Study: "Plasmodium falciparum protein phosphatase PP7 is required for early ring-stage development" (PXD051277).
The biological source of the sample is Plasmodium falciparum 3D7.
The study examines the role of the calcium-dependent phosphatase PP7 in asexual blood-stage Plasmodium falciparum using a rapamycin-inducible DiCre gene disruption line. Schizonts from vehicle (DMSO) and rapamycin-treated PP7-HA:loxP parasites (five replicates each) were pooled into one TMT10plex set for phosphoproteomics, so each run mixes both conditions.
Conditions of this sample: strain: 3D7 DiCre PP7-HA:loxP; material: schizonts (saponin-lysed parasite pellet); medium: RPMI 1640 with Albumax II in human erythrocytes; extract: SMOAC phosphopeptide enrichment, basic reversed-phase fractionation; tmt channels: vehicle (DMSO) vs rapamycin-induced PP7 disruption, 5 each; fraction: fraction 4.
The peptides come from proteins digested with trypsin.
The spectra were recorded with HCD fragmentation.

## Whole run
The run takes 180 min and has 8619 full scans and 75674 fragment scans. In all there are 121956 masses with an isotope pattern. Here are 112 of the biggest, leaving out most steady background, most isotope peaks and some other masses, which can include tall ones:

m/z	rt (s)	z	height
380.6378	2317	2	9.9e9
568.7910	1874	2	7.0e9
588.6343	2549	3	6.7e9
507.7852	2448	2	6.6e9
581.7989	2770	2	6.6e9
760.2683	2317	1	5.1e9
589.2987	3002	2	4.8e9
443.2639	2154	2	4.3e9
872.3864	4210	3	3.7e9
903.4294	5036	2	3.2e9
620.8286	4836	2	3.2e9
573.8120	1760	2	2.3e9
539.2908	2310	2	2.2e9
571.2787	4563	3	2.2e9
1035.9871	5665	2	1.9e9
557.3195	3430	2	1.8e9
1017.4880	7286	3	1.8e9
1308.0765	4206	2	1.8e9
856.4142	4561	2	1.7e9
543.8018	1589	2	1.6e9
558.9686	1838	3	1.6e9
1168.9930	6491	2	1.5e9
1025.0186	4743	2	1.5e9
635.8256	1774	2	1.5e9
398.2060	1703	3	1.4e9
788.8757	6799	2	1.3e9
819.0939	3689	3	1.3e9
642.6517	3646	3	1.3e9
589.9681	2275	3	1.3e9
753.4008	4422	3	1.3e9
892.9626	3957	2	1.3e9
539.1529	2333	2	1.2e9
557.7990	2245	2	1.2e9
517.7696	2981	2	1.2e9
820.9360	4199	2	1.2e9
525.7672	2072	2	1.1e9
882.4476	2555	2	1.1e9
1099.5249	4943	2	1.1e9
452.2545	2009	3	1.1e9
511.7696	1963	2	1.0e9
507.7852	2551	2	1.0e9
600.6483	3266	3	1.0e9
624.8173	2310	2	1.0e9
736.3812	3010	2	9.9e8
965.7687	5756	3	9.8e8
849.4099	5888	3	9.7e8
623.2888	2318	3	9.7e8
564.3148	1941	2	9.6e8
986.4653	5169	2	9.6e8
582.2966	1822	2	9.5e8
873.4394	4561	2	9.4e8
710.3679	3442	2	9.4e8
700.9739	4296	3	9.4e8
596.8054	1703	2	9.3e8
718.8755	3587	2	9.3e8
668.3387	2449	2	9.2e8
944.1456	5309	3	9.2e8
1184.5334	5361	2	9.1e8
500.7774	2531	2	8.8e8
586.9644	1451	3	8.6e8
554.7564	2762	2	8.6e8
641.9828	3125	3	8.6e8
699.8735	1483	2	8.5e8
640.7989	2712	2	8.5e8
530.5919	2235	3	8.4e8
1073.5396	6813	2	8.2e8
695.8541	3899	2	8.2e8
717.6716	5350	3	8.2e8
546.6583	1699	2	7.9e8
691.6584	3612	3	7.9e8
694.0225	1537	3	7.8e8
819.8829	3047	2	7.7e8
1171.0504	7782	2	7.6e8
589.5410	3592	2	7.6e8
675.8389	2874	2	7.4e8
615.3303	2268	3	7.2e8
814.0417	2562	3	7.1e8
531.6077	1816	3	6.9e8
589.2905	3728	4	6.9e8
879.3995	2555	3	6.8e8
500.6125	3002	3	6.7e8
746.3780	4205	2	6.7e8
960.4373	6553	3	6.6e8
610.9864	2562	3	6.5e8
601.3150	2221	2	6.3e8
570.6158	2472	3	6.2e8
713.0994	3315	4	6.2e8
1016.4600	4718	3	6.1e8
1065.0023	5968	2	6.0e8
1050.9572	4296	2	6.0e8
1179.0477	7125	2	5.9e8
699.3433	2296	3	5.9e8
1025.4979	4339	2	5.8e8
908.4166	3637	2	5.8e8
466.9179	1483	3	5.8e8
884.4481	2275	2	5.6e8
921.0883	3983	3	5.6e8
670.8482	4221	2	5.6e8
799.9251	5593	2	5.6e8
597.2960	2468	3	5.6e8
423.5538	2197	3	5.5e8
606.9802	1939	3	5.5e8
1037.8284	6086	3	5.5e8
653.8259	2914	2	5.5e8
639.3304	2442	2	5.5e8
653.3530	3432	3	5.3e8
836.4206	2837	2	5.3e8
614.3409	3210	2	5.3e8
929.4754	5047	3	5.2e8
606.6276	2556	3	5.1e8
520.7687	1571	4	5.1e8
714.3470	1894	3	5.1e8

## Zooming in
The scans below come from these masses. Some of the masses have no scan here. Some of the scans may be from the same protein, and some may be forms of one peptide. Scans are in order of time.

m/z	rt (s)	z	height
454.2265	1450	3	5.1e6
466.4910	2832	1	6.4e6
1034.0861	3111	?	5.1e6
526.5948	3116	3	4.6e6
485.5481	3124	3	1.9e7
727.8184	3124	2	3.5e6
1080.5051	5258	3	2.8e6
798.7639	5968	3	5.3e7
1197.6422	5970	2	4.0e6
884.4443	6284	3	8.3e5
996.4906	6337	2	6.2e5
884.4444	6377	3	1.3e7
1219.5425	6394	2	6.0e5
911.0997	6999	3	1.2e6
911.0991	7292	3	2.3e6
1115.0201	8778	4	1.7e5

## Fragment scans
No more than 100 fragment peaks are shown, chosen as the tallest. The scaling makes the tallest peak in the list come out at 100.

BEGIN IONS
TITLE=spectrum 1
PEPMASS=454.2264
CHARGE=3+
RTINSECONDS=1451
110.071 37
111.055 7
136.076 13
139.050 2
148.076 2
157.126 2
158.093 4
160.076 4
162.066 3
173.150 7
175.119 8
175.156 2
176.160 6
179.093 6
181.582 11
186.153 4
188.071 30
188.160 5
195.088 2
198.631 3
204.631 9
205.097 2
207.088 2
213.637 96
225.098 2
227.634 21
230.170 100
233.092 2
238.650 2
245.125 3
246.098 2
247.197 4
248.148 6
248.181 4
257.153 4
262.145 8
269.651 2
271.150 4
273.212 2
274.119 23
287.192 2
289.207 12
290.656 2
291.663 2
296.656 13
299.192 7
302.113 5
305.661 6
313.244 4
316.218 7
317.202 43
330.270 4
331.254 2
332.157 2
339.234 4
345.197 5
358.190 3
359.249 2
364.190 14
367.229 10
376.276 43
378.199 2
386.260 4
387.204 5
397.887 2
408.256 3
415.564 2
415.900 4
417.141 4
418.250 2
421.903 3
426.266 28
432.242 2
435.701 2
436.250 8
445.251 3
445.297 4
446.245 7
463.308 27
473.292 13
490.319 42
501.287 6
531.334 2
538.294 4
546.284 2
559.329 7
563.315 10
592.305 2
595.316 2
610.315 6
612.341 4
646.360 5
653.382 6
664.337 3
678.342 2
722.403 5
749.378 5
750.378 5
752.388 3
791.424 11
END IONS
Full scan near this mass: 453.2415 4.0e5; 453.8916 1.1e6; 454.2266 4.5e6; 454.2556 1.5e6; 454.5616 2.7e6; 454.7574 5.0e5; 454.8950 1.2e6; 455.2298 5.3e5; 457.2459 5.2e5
First choice: (+229.16)-SHSS(+79.97)YNK(+229.16) (low); alternatively (+229.16)-SHS(+79.97)SYNK(+229.16) (very low)
From: RNA-binding protein, putative (PF3D7_1139100, Q8IHX4)
Identified fragments, taking the likeliest candidate: whole tag (230.17), y(1)+ (376.28), b(1)+ (317.20), y(2)+ (490.32), immonium H (110.07), a(2)+ (426.27), b(2)++ (227.63), y(2)-NH3+ (473.29), immonium Y (136.08), a(1)+ (289.21), b(3)-H2O++ (262.15), b(2)-H2O+ (436.25), b(4)-H3PO4++ (305.66), b(4)-H3PO4+ (610.32), y(3)+ (653.38), y(4)-H3PO4+ (722.40), b(3)++ (271.15), y(1)-NH3+ (359.25)

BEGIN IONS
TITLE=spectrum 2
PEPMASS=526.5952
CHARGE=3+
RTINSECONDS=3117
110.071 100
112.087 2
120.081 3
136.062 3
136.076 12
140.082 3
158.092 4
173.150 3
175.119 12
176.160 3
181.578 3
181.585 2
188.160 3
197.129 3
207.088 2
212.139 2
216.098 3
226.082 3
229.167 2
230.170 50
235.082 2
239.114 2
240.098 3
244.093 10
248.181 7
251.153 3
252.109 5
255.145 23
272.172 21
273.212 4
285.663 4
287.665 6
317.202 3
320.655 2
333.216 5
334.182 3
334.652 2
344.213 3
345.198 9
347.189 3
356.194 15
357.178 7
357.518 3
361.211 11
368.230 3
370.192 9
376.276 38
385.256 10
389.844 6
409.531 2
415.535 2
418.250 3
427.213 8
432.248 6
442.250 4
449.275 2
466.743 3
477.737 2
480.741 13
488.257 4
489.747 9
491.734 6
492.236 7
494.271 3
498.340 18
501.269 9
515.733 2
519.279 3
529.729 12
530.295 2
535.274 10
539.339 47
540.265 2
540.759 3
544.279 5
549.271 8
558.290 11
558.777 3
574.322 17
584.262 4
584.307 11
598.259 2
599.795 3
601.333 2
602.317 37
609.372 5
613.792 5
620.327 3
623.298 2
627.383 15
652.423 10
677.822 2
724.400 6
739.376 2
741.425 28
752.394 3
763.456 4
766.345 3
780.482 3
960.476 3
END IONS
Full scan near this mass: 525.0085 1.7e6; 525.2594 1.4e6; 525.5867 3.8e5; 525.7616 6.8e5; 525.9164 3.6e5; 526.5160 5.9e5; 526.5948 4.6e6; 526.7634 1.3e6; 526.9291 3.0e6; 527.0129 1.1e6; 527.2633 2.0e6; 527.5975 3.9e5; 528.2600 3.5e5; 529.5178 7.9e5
First choice: (+229.16)-MAST(+79.97)HNEIIPR (medium); alternatively (+229.16)-MAS(+79.97)THNEIIPR (very low)
From: Kinetochore protein NUF2, putative (PF3D7_0316500, O77390)
Identified fragments, taking the likeliest candidate: immonium H (110.07), whole tag (230.17), b(4)-H3PO4+ (602.32), y(6)+ (741.43), y(2)-NH3+ (255.15), y(2)+ (272.17), y(4)+ (498.34), y(5)+ (627.38), y(1)+ (175.12), b(1)+ (361.21), y(3)+ (385.26), int NE (244.09), b(5)-H3PO4++ (370.19), b(3)-H2O+ (501.27), b(6)-H3PO4++ (427.21), b(7)-H3PO4++ 13C (492.24), int NEI (357.18), b(7)-H3PO4++ (491.73), y(6)-NH3+ (724.40), b(2)+ (432.25), int HN (252.11), a(1)+ (333.22), y(5)-H2O+ (609.37), y(1)-NH3+ (158.09), y(3)-NH3+ (368.23), int NE-H2O (226.08), b(3)+ (519.28), int NE-CO (216.10), b(5)-H3PO4+ (739.38), immonium R-NH3 (112.09)

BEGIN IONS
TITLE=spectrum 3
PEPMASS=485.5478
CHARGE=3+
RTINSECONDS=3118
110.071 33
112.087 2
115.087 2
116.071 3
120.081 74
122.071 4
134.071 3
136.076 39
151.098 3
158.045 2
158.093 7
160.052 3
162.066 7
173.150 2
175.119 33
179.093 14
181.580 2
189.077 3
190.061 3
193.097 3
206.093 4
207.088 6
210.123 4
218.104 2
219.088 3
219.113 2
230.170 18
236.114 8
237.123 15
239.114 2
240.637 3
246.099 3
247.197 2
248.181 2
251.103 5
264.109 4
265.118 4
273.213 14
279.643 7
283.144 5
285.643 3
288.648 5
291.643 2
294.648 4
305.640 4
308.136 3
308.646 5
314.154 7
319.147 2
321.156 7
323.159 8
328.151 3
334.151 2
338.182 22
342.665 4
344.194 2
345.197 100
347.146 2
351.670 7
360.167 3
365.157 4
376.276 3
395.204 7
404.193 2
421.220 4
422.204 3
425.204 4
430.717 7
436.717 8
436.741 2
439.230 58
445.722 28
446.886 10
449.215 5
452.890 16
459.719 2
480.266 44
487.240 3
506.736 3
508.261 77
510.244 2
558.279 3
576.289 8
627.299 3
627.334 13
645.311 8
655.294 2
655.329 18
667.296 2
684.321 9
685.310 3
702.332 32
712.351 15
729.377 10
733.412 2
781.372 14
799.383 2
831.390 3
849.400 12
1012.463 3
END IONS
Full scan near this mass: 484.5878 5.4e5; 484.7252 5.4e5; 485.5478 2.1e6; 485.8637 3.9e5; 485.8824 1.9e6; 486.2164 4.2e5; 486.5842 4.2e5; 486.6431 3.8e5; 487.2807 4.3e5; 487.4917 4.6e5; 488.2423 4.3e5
First choice: (+229.16)-DYFGS(+79.97)HTYR (high)
From: 6-phosphogluconate dehydrogenase, decarboxylating (PF3D7_1454700, Q8IKT2)
Identified fragments: b(1)+ (345.20), b(2)+ (508.26), immonium F (120.08), y(3)+ (439.23), a(2)+ (480.27), immonium Y (136.08), immonium H (110.07), y(1)+ (175.12), y(6)-H3PO4+ (702.33), y(2)+ (338.18), b(3)+ (655.33), whole tag (230.17), prec-H3PO4+++ (452.89), int TY-CO (237.12), b(4)+ (712.35), b(5)-H3PO4+ (781.37), a(3)+ (627.33), y(7)-H3PO4+ (849.40), y(5)-H3PO4+ (645.31), y(5)-H3PO4++ (323.16), y(4)+ (576.29), y(2)-NH3+ (321.16), y(1)-NH3+ (158.09), y(4)-H2O++ (279.64), y(6)-H3PO4++ (351.67), y(4)++ (288.65), y(3)-H2O+ (421.22), int TY (265.12), y(7)-H3PO4++ (425.20), y(3)-NH3+ (422.20), y(8)-H3PO4+ (1012.46), y(4)-H2O+ (558.28), y(8)-H3PO4++ (506.74), immonium R-NH3 (112.09), int HT (239.11), b(6)-H3PO4++ (459.72), b(7)-H3PO4++ (510.24)

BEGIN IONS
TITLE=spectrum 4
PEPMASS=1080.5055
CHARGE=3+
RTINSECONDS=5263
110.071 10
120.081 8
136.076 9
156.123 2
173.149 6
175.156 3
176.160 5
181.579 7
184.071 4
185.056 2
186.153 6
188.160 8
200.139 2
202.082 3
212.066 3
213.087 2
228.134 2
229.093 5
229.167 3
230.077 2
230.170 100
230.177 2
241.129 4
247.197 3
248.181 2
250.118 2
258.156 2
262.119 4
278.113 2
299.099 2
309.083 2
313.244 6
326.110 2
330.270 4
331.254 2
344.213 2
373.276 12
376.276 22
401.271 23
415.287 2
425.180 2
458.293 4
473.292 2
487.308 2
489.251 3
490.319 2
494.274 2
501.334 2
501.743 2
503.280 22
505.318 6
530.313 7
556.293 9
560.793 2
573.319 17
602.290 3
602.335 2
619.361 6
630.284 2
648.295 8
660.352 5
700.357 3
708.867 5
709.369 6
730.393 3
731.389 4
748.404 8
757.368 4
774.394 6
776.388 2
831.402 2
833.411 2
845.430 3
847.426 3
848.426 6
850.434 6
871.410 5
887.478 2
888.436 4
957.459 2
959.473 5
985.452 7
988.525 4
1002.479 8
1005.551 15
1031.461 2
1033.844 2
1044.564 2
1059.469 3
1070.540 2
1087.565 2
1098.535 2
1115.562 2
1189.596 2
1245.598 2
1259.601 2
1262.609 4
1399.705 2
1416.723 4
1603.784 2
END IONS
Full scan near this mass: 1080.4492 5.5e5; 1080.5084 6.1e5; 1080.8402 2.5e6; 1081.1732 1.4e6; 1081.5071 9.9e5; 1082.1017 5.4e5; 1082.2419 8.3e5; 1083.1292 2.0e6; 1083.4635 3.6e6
First choice: (+229.16)-NILYNNNINNMNNDNINHDHY(+79.97)K(+229.16) (low); alternatively (+229.16)-ETYEQK(+229.16)C(+57.02)QFSYPC(+57.02)INS(+79.97)C(+57.02)EK(+229.16) via the M+1 peak (very low)
From: Sporozoite and liver stage asparagine-rich protein (PF3D7_1147000, Q8IHP9), if the peptide is right
Identified fragments, taking the likeliest candidate: whole tag (230.17), y(1)+ (376.28), immonium H (110.07), immonium Y (136.08), b(10)+ (1416.72), y(2)-NH3+ (602.29), b(1)+ (344.21), b(10)-NH3+ (1399.71)

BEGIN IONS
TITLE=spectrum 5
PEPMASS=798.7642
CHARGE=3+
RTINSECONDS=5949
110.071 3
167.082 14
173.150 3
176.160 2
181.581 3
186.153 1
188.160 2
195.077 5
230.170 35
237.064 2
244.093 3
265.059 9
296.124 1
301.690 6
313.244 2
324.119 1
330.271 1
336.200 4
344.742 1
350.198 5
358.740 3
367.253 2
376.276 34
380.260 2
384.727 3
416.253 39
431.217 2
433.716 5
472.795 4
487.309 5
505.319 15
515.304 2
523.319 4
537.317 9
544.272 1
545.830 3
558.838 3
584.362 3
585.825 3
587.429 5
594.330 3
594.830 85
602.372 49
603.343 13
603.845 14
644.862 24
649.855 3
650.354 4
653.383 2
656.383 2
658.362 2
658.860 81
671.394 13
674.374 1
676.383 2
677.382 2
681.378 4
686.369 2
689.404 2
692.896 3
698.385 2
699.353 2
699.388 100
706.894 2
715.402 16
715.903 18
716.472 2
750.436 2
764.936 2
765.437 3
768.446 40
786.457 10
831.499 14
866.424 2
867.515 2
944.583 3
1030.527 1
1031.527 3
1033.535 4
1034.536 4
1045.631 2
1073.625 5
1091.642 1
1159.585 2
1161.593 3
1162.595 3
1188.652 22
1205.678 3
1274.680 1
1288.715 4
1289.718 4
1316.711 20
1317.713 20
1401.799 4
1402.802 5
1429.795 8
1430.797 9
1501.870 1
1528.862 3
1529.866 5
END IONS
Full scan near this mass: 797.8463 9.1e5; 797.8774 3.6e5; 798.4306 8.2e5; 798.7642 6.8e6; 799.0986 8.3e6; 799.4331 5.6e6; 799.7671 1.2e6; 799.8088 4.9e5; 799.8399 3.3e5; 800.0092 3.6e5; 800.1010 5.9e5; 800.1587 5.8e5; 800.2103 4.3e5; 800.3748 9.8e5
First choice: (+229.16)-K(+229.16)EDLEDQIVPS(+79.97)PEK(+229.16) (high)
From: Kinetochore protein NUF2, putative (PF3D7_0316500, O77390)
Identified fragments: b(6)++ (594.83), b(7)++ (658.86), y(3)+ (602.37), y(5)-H3PO4+ (768.45), b(3)++ (416.25), whole tag (230.17), y(1)+ (376.28), b(6)+ (1188.65), b(7)+ 13C (1317.71), b(7)+ (1316.71), b(8)++ 13C (715.90), b(8)++ (715.40), y(2)+ (505.32), b(3)+ (831.50), y(4)-H3PO4+ (671.39), b(8)+ 13C (1430.80), b(5)++ (537.32), int PS(+79.97) (265.06), b(8)+ (1429.80), y(3)++ (301.69), b(1)+ (587.43), a(8)+ 13C (1402.80), y(2)-H2O+ (487.31), b(5)+ (1073.63), y(5)++ (433.72), b(9)+ 13C (1529.87), y(4)-H3PO4++ (336.20), a(7)+ 13C (1289.72), b(7)-H2O++ 13C (650.35), a(7)+ (1288.72), a(8)+ (1401.80), b(4)++ (472.80), b(6)-H2O++ (585.83), b(9)++ 13C (765.44), y(5)-H3PO4++ (384.73), b(2)++ (358.74), b(9)+ (1528.86), b(4)+ (944.58), int DQ (244.09), b(7)-H2O++ (649.86), y(3)-H2O+ (584.36), b(2)+ (716.47), b(9)++ (764.94), y(6)-H3PO4+ (867.52), y(5)+ (866.42), int PS(+79.97)-CO (237.06), a(5)+ (1045.63), b(8)-NH3++ (706.89)

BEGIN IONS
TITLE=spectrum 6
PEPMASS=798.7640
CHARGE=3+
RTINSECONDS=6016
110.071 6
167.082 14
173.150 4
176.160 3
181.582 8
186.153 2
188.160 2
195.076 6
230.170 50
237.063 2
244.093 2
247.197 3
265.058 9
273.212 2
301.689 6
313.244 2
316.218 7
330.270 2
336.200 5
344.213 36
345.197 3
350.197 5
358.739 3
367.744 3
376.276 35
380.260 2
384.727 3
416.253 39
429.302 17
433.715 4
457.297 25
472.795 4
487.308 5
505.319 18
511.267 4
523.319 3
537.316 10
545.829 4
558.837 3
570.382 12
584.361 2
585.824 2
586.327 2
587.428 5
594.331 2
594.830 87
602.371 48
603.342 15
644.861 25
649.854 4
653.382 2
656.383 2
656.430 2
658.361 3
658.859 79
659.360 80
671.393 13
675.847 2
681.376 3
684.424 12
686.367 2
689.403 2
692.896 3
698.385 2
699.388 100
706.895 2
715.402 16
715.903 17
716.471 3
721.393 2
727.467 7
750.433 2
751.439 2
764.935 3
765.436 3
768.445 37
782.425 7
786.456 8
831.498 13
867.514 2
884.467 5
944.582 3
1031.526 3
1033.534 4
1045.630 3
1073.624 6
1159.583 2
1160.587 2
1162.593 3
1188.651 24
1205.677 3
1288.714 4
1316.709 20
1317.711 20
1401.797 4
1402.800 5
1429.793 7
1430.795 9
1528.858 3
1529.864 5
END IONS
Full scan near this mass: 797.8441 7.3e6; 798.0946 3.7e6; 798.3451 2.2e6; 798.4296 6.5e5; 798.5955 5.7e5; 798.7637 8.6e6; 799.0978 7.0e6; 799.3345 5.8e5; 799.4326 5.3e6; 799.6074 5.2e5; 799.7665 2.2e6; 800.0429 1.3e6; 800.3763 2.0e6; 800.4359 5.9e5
Same precursor as scan 5. The peaks in common include scan 5's b(8)++, b(9)+, b(9)++, y(1)+, y(2)+, y(3)+, y(3)++ and y(5)++.
First choice: (+229.16)-K(+229.16)EDLEDQIVPS(+79.97)PEK(+229.16) (high)
From: Kinetochore protein NUF2, putative (PF3D7_0316500, O77390)
Identified fragments: b(6)++ (594.83), b(7)++ 13C (659.36), b(7)++ (658.86), whole tag (230.17), y(3)+ (602.37), b(3)++ (416.25), y(5)-H3PO4+ (768.45), y(1)+ (376.28), b(6)+ (1188.65), b(7)+ 13C (1317.71), b(7)+ (1316.71), y(2)+ (505.32), b(8)++ 13C (715.90), b(8)++ (715.40), b(3)+ (831.50), y(4)-H3PO4+ (671.39), b(5)++ (537.32), b(8)+ 13C (1430.80), int PS(+79.97) (265.06), b(8)+ (1429.79), y(3)++ (301.69), b(5)+ (1073.62), y(2)-H2O+ (487.31), y(4)-H3PO4++ (336.20), b(9)+ 13C (1529.86), b(1)+ (587.43), a(8)+ 13C (1402.80), a(7)+ (1288.71), y(5)++ (433.72), b(7)-H2O++ (649.85), b(4)++ (472.80), a(8)+ (1401.80), b(2)++ (358.74), b(9)++ 13C (765.44), b(9)+ (1528.86), y(5)-H3PO4++ (384.73), b(9)++ (764.94), b(4)+ (944.58), b(2)+ (716.47), a(5)+ (1045.63), int DQ (244.09), y(3)-H2O+ (584.36), b(6)-H2O++ 13C (586.33), y(6)-H3PO4+ (867.51), int PS(+79.97)-CO (237.06), b(6)-H2O++ (585.82)

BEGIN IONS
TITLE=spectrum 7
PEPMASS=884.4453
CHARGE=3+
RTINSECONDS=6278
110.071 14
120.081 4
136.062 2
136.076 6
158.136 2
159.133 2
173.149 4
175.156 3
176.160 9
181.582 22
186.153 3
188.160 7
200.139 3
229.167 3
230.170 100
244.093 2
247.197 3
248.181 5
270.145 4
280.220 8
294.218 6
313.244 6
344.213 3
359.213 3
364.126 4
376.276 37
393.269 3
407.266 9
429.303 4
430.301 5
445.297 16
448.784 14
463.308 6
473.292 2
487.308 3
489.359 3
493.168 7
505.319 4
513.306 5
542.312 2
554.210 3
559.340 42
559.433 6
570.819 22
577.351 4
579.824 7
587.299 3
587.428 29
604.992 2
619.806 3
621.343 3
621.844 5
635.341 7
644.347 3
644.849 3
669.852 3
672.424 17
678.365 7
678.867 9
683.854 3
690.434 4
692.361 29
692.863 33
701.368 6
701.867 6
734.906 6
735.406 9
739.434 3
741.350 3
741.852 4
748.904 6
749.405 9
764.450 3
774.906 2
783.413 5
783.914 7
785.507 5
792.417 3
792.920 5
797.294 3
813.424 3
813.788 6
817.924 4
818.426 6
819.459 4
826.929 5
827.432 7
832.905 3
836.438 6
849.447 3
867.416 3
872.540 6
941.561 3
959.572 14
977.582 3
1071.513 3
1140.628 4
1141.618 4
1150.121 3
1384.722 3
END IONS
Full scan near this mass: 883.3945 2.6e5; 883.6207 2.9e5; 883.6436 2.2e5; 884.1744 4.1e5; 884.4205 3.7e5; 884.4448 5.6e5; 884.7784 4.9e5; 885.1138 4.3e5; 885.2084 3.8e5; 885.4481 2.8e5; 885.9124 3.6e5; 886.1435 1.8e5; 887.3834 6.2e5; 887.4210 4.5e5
First choice: (+229.16)-K(+229.16)PET(+79.97)EDENISSLINS(+79.97)K(+229.16) (fairly high); alternatively (+229.16)-K(+229.16)PET(+79.97)EDENISS(+79.97)LINSK(+229.16) (very low)
From: Inner membrane complex protein (PF3D7_0522600, Q8I3N7)
Identified fragments, taking the likeliest candidate: whole tag (230.17), y(3)-H3PO4+ (559.34), y(1)+ (376.28), b(8)-H3PO4++ 13C (692.86), b(8)-H3PO4++ (692.36), b(1)+ (587.43), b(6)-H3PO4++ (570.82), y(4)-H3PO4+ (672.42), y(2)-H3PO4+ (445.30), y(7)-H3PO4+ (959.57), b(4)-H3PO4++ (448.78), b(3)++ (407.27), b(9)-H3PO4++ 13C (749.41), b(7)-H3PO4++ (635.34), a(1)+ (559.43), b(1)++ (294.22), y(6)-H3PO4+ (872.54), b(9)-H3PO4++ (748.90), b(5)-H3PO4++ (513.31), y(5)-H3PO4+ (785.51), b(10)-H3PO4++ 13C (792.92), b(8)++ 13C (741.85), b(6)-H3PO4+ (1140.63), b(10)-H3PO4++ (792.42), b(6)++ (619.81), b(8)++ (741.35)

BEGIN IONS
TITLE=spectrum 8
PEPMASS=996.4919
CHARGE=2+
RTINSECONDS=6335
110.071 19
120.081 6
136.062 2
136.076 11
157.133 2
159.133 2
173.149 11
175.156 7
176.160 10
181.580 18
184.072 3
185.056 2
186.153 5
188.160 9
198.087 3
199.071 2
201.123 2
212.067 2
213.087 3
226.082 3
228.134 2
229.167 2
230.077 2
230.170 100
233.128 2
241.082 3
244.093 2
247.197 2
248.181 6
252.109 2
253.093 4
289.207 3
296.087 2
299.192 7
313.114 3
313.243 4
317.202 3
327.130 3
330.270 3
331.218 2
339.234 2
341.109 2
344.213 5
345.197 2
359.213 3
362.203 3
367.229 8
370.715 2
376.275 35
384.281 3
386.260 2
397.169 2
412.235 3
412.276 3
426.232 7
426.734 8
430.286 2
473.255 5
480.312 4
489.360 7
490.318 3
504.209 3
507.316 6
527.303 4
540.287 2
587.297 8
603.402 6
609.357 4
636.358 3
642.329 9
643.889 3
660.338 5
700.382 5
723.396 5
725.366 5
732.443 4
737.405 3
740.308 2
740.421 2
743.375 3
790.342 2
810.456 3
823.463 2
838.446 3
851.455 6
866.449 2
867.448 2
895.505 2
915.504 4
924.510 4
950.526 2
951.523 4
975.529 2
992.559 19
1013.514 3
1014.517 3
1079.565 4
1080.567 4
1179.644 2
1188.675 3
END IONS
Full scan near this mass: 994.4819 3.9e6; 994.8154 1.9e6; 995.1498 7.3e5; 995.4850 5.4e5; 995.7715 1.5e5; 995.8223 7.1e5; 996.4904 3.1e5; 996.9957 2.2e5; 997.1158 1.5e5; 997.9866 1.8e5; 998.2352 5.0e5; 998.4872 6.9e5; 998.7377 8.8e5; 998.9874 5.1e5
First choice: (+229.16)-S(+79.97)IDDM(+15.99)IPYENLK(+229.16) (high)
From: RNA-binding protein, putative (PF3D7_1139100, Q8IHX4)
Identified fragments: whole tag (230.17), y(1)+ (376.28), y(6)+ (992.56), immonium Y (136.08), b(4)-H3PO4+ (642.33), y(2)+ (489.36), y(3)+ (603.40), b(3)-H3PO4+ (527.30), y(4)+ (732.44), b(2)-H3PO4+ (412.28), y(8)-CH4SO+ (1188.68), b(1)+ (397.17), y(5)+ (895.51), b(4)+ (740.31), y(6)-NH3+ (975.53)

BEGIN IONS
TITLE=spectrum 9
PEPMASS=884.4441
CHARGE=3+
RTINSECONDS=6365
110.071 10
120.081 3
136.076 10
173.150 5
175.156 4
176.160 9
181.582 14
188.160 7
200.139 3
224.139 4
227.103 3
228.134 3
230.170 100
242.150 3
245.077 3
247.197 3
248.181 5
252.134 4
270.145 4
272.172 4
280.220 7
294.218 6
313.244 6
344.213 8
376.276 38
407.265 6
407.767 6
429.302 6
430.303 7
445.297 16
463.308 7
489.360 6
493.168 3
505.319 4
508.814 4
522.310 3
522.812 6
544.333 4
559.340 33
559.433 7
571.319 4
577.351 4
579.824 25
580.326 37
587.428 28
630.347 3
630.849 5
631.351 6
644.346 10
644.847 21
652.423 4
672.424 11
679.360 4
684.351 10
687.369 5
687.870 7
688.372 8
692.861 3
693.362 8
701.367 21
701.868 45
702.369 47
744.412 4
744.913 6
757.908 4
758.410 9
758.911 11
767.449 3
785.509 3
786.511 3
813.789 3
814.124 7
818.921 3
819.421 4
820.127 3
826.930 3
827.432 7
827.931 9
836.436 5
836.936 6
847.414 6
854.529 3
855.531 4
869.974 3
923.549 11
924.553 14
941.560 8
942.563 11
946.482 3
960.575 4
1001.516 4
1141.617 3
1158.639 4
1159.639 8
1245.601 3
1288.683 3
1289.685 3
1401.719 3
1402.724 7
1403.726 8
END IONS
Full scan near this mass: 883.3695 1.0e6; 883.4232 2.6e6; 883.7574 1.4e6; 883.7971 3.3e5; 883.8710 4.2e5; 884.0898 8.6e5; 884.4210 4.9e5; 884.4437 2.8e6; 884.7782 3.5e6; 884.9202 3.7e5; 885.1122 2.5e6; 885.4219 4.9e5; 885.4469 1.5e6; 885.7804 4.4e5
Same precursor as scan 7. A modification may sit on another residue here, which would move the fragments between the two sites. Shared peaks include scan 7's b(1)+, b(1)++, b(3)++ and y(1)+.
First choice: (+229.16)-K(+229.16)PETEDENISS(+79.97)LINS(+79.97)K(+229.16) (low); alternatively (+229.16)-K(+229.16)PETEDENIS(+79.97)SLINS(+79.97)K(+229.16) (low)
From: Inner membrane complex protein (PF3D7_0522600, Q8I3N7)
Identified fragments, taking the likeliest candidate: whole tag (230.17), y(1)+ (376.28), y(3)-H3PO4+ (559.34), b(1)+ (587.43), b(6)++ (579.82), b(8)++ (701.37), y(2)-H3PO4+ (445.30), y(4)-H3PO4+ (672.42), b(7)++ (644.35), a(1)+ (559.43), b(3)++ 13C (407.77), b(3)++ (407.27), b(1)++ (294.22), b(9)++ (757.91), b(6)+ (1158.64), b(5)++ (522.31), b(6)-NH3+ (1141.62), b(8)+ (1401.72), y(5)-H3PO4+ (785.51)

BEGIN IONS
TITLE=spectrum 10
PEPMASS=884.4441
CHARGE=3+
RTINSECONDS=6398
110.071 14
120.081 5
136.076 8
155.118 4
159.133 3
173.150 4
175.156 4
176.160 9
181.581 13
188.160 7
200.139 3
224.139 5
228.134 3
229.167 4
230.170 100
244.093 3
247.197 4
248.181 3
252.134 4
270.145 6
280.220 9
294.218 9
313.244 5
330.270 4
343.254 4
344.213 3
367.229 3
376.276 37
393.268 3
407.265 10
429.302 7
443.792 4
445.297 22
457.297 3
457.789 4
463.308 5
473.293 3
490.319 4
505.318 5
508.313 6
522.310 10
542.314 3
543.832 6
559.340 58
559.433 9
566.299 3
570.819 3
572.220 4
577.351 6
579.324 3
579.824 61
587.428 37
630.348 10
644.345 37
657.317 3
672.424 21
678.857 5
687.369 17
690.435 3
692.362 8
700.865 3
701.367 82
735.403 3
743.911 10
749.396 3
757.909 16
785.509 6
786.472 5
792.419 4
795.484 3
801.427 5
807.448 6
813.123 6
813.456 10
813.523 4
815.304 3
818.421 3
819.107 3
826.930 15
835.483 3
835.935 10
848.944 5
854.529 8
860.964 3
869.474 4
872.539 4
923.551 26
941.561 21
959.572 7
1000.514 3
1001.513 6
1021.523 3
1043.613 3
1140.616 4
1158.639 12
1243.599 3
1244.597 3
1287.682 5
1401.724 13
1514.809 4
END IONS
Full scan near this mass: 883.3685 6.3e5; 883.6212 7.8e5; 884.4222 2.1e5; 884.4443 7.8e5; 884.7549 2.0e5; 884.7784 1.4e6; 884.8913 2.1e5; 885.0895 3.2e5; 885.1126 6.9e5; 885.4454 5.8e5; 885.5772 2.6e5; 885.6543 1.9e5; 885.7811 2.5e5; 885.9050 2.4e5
Same precursor as scan 7, but 2 min later. A modification may sit on another residue here, which would move the fragments between the two sites. Shared peaks include that scan's b(1)+, b(1)++, b(3)++ and y(1)+.
First choice: (+229.16)-K(+229.16)PETEDENIS(+79.97)SLINS(+79.97)K(+229.16) (fairly high); alternatively (+229.16)-K(+229.16)PETEDENISS(+79.97)LINS(+79.97)K(+229.16) (very low)
From: Inner membrane complex protein (PF3D7_0522600, Q8I3N7)
Identified fragments, taking the likeliest candidate: whole tag (230.17), b(8)++ (701.37), b(6)++ (579.82), y(3)-H3PO4+ (559.34), b(1)+ (587.43), y(1)+ (376.28), b(7)++ (644.35), y(2)-H3PO4+ (445.30), y(4)-H3PO4+ (672.42), b(9)++ (757.91), b(8)+ (1401.72), b(6)+ (1158.64), b(3)++ (407.27), b(11)-H3PO4++ (835.94), b(5)++ (522.31), a(1)+ (559.43), b(1)++ (294.22), b(8)-H2O++ (692.36), y(5)-H3PO4+ (785.51), b(7)+ (1287.68), b(10)-H3PO4++ (792.42), b(9)+ (1514.81), y(6)-H3PO4+ (872.54), b(4)++ (457.79), b(3)+ (813.52), int PETED (572.22), b(9)-NH3++ (749.40), b(6)-H2O++ (570.82), int NI-CO (200.14), y(3)+ (657.32), int EN (244.09), b(5)+ (1043.61), int NI (228.13)

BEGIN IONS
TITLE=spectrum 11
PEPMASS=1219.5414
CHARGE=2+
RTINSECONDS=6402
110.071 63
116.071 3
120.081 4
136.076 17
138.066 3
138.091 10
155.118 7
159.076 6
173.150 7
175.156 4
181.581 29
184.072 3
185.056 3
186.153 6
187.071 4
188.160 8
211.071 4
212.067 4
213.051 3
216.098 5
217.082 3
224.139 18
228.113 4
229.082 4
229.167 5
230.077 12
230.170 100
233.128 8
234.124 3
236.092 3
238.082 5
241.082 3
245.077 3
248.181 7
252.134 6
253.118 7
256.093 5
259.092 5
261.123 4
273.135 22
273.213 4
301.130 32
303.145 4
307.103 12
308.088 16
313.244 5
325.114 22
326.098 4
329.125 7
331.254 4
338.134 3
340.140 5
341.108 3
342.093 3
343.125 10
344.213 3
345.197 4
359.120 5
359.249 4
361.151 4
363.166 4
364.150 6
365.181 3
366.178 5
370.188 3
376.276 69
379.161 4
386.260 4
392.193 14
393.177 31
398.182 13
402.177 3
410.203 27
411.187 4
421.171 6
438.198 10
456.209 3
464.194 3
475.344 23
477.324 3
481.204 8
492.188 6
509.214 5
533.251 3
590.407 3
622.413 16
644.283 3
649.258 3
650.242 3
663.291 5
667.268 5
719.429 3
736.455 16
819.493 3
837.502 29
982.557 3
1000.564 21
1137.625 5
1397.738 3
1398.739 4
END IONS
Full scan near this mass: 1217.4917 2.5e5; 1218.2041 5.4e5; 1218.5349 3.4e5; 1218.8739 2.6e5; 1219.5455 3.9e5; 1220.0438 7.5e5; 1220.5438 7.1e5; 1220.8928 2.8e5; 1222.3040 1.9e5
First choice: unknown

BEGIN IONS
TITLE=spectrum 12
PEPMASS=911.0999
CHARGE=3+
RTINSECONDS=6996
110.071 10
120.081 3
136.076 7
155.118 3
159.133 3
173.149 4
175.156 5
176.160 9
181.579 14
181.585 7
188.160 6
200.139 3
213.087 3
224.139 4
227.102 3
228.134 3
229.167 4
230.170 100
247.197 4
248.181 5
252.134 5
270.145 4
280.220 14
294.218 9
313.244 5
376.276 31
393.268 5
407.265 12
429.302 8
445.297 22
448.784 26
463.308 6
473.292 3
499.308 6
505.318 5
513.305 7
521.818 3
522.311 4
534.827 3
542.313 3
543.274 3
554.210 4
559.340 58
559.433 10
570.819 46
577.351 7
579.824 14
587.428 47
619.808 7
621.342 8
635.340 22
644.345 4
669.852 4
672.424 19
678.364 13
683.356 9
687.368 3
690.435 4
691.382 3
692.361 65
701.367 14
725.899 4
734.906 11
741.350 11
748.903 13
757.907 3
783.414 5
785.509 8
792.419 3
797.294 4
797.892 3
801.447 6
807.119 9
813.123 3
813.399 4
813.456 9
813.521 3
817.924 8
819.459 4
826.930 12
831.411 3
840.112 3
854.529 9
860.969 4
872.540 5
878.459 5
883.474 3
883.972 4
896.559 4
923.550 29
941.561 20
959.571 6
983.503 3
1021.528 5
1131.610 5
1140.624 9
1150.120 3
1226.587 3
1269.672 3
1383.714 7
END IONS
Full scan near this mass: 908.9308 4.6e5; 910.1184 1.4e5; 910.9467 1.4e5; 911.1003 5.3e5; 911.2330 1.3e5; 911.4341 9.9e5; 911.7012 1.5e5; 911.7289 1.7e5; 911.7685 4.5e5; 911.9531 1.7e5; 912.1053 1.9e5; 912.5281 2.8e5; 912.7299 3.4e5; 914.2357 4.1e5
First choice: not identified

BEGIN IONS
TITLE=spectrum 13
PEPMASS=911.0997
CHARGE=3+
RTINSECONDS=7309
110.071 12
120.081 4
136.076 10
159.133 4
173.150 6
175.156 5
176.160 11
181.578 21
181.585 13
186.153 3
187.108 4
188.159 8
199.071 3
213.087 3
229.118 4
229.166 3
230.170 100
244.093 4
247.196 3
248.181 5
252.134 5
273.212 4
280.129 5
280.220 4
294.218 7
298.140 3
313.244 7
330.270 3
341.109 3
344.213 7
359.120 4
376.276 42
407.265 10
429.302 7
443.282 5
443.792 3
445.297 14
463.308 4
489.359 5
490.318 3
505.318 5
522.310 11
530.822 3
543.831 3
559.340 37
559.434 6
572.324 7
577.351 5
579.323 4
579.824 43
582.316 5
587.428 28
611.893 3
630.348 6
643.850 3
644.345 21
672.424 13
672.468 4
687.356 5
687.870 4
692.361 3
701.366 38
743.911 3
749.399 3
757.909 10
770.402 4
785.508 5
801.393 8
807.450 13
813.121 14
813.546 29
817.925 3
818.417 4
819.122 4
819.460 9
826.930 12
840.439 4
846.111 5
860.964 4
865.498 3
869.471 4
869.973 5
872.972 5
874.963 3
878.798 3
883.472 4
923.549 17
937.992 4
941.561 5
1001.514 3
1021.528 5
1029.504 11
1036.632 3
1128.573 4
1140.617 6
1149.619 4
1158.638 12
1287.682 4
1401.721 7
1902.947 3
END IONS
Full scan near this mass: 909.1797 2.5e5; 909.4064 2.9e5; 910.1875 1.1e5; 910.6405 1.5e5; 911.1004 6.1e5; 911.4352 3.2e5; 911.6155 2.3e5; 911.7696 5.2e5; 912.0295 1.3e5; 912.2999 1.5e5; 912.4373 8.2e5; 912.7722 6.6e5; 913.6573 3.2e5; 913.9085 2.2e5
First choice: no peptide assigned

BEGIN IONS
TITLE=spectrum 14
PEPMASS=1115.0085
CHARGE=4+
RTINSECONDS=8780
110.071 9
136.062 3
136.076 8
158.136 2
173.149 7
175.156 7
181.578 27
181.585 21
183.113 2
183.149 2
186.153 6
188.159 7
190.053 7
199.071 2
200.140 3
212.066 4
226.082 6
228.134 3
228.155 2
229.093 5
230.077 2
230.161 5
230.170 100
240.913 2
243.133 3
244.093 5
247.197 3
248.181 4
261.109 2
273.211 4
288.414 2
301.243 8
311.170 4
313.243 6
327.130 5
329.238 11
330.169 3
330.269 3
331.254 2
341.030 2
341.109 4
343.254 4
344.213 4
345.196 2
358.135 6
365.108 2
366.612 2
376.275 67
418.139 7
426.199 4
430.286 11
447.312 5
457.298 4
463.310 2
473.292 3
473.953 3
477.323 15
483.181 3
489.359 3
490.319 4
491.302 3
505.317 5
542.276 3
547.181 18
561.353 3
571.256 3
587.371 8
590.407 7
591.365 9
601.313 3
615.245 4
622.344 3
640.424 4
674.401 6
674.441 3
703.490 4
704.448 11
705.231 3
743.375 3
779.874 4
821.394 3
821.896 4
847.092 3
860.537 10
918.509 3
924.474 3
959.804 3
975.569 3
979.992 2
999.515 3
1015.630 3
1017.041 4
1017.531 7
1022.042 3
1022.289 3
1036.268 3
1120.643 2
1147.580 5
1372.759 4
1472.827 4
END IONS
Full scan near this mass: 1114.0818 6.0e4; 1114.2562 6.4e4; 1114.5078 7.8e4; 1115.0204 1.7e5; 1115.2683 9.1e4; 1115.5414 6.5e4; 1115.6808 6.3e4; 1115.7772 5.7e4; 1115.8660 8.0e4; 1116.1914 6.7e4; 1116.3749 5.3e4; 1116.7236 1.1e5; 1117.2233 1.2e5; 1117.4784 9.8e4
First choice: none found

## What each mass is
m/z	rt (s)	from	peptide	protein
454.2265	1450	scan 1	(+229.16)-SHSS(+79.97)YNK(+229.16) (site uncertain)	RNA-binding protein, putative (Q8IHX4)
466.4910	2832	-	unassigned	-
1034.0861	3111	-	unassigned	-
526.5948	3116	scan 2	(+229.16)-MAST(+79.97)HNEIIPR (site uncertain)	Kinetochore protein NUF2, putative (O77390)
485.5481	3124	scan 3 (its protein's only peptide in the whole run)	(+229.16)-DYFGS(+79.97)HTYR	6-phosphogluconate dehydrogenase, decarboxylating (Q8IKT2) (rests on one peptide)
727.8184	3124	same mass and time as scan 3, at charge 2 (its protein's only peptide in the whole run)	(+229.16)-DYFGS(+79.97)HTYR	6-phosphogluconate dehydrogenase, decarboxylating (Q8IKT2) (rests on one peptide)
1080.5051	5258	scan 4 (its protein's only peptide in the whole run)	(+229.16)-NILYNNNINNMNNDNINHDHY(+79.97)K(+229.16) (uncertain)	Sporozoite and liver stage asparagine-rich protein (Q8IHP9), if the peptide is right (rests on one peptide)
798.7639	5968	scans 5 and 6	(+229.16)-K(+229.16)EDLEDQIVPS(+79.97)PEK(+229.16)	Kinetochore protein NUF2, putative (O77390)
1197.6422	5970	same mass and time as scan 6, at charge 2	(+229.16)-K(+229.16)EDLEDQIVPS(+79.97)PEK(+229.16)	Kinetochore protein NUF2, putative (O77390)
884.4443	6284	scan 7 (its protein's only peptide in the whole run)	(+229.16)-K(+229.16)PET(+79.97)EDENISSLINS(+79.97)K(+229.16) (site uncertain)	Inner membrane complex protein (Q8I3N7) (rests on one peptide)
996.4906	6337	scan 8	(+229.16)-S(+79.97)IDDM(+15.99)IPYENLK(+229.16)	RNA-binding protein, putative (Q8IHX4)
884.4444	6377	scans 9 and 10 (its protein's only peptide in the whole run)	(+229.16)-K(+229.16)PETEDENIS(+79.97)SLINS(+79.97)K(+229.16) (site uncertain)	Inner membrane complex protein (Q8I3N7) (rests on one peptide)
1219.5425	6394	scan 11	unassigned	-
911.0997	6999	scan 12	unassigned	-
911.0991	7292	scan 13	unassigned	-
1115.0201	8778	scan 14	unassigned	-

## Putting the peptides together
- Scans 1 and 8: 2 peptides of RNA-binding protein, putative (PF3D7_1139100, Q8IHX4). These scans cover residues 822-828 and 1618-1629 of its 1791 residues.
- Scans 2, 5 and 6: 2 peptides of Kinetochore protein NUF2, putative (PF3D7_0316500, O77390). These scans cover residues 4-14 and 248-261 of its 461 residues.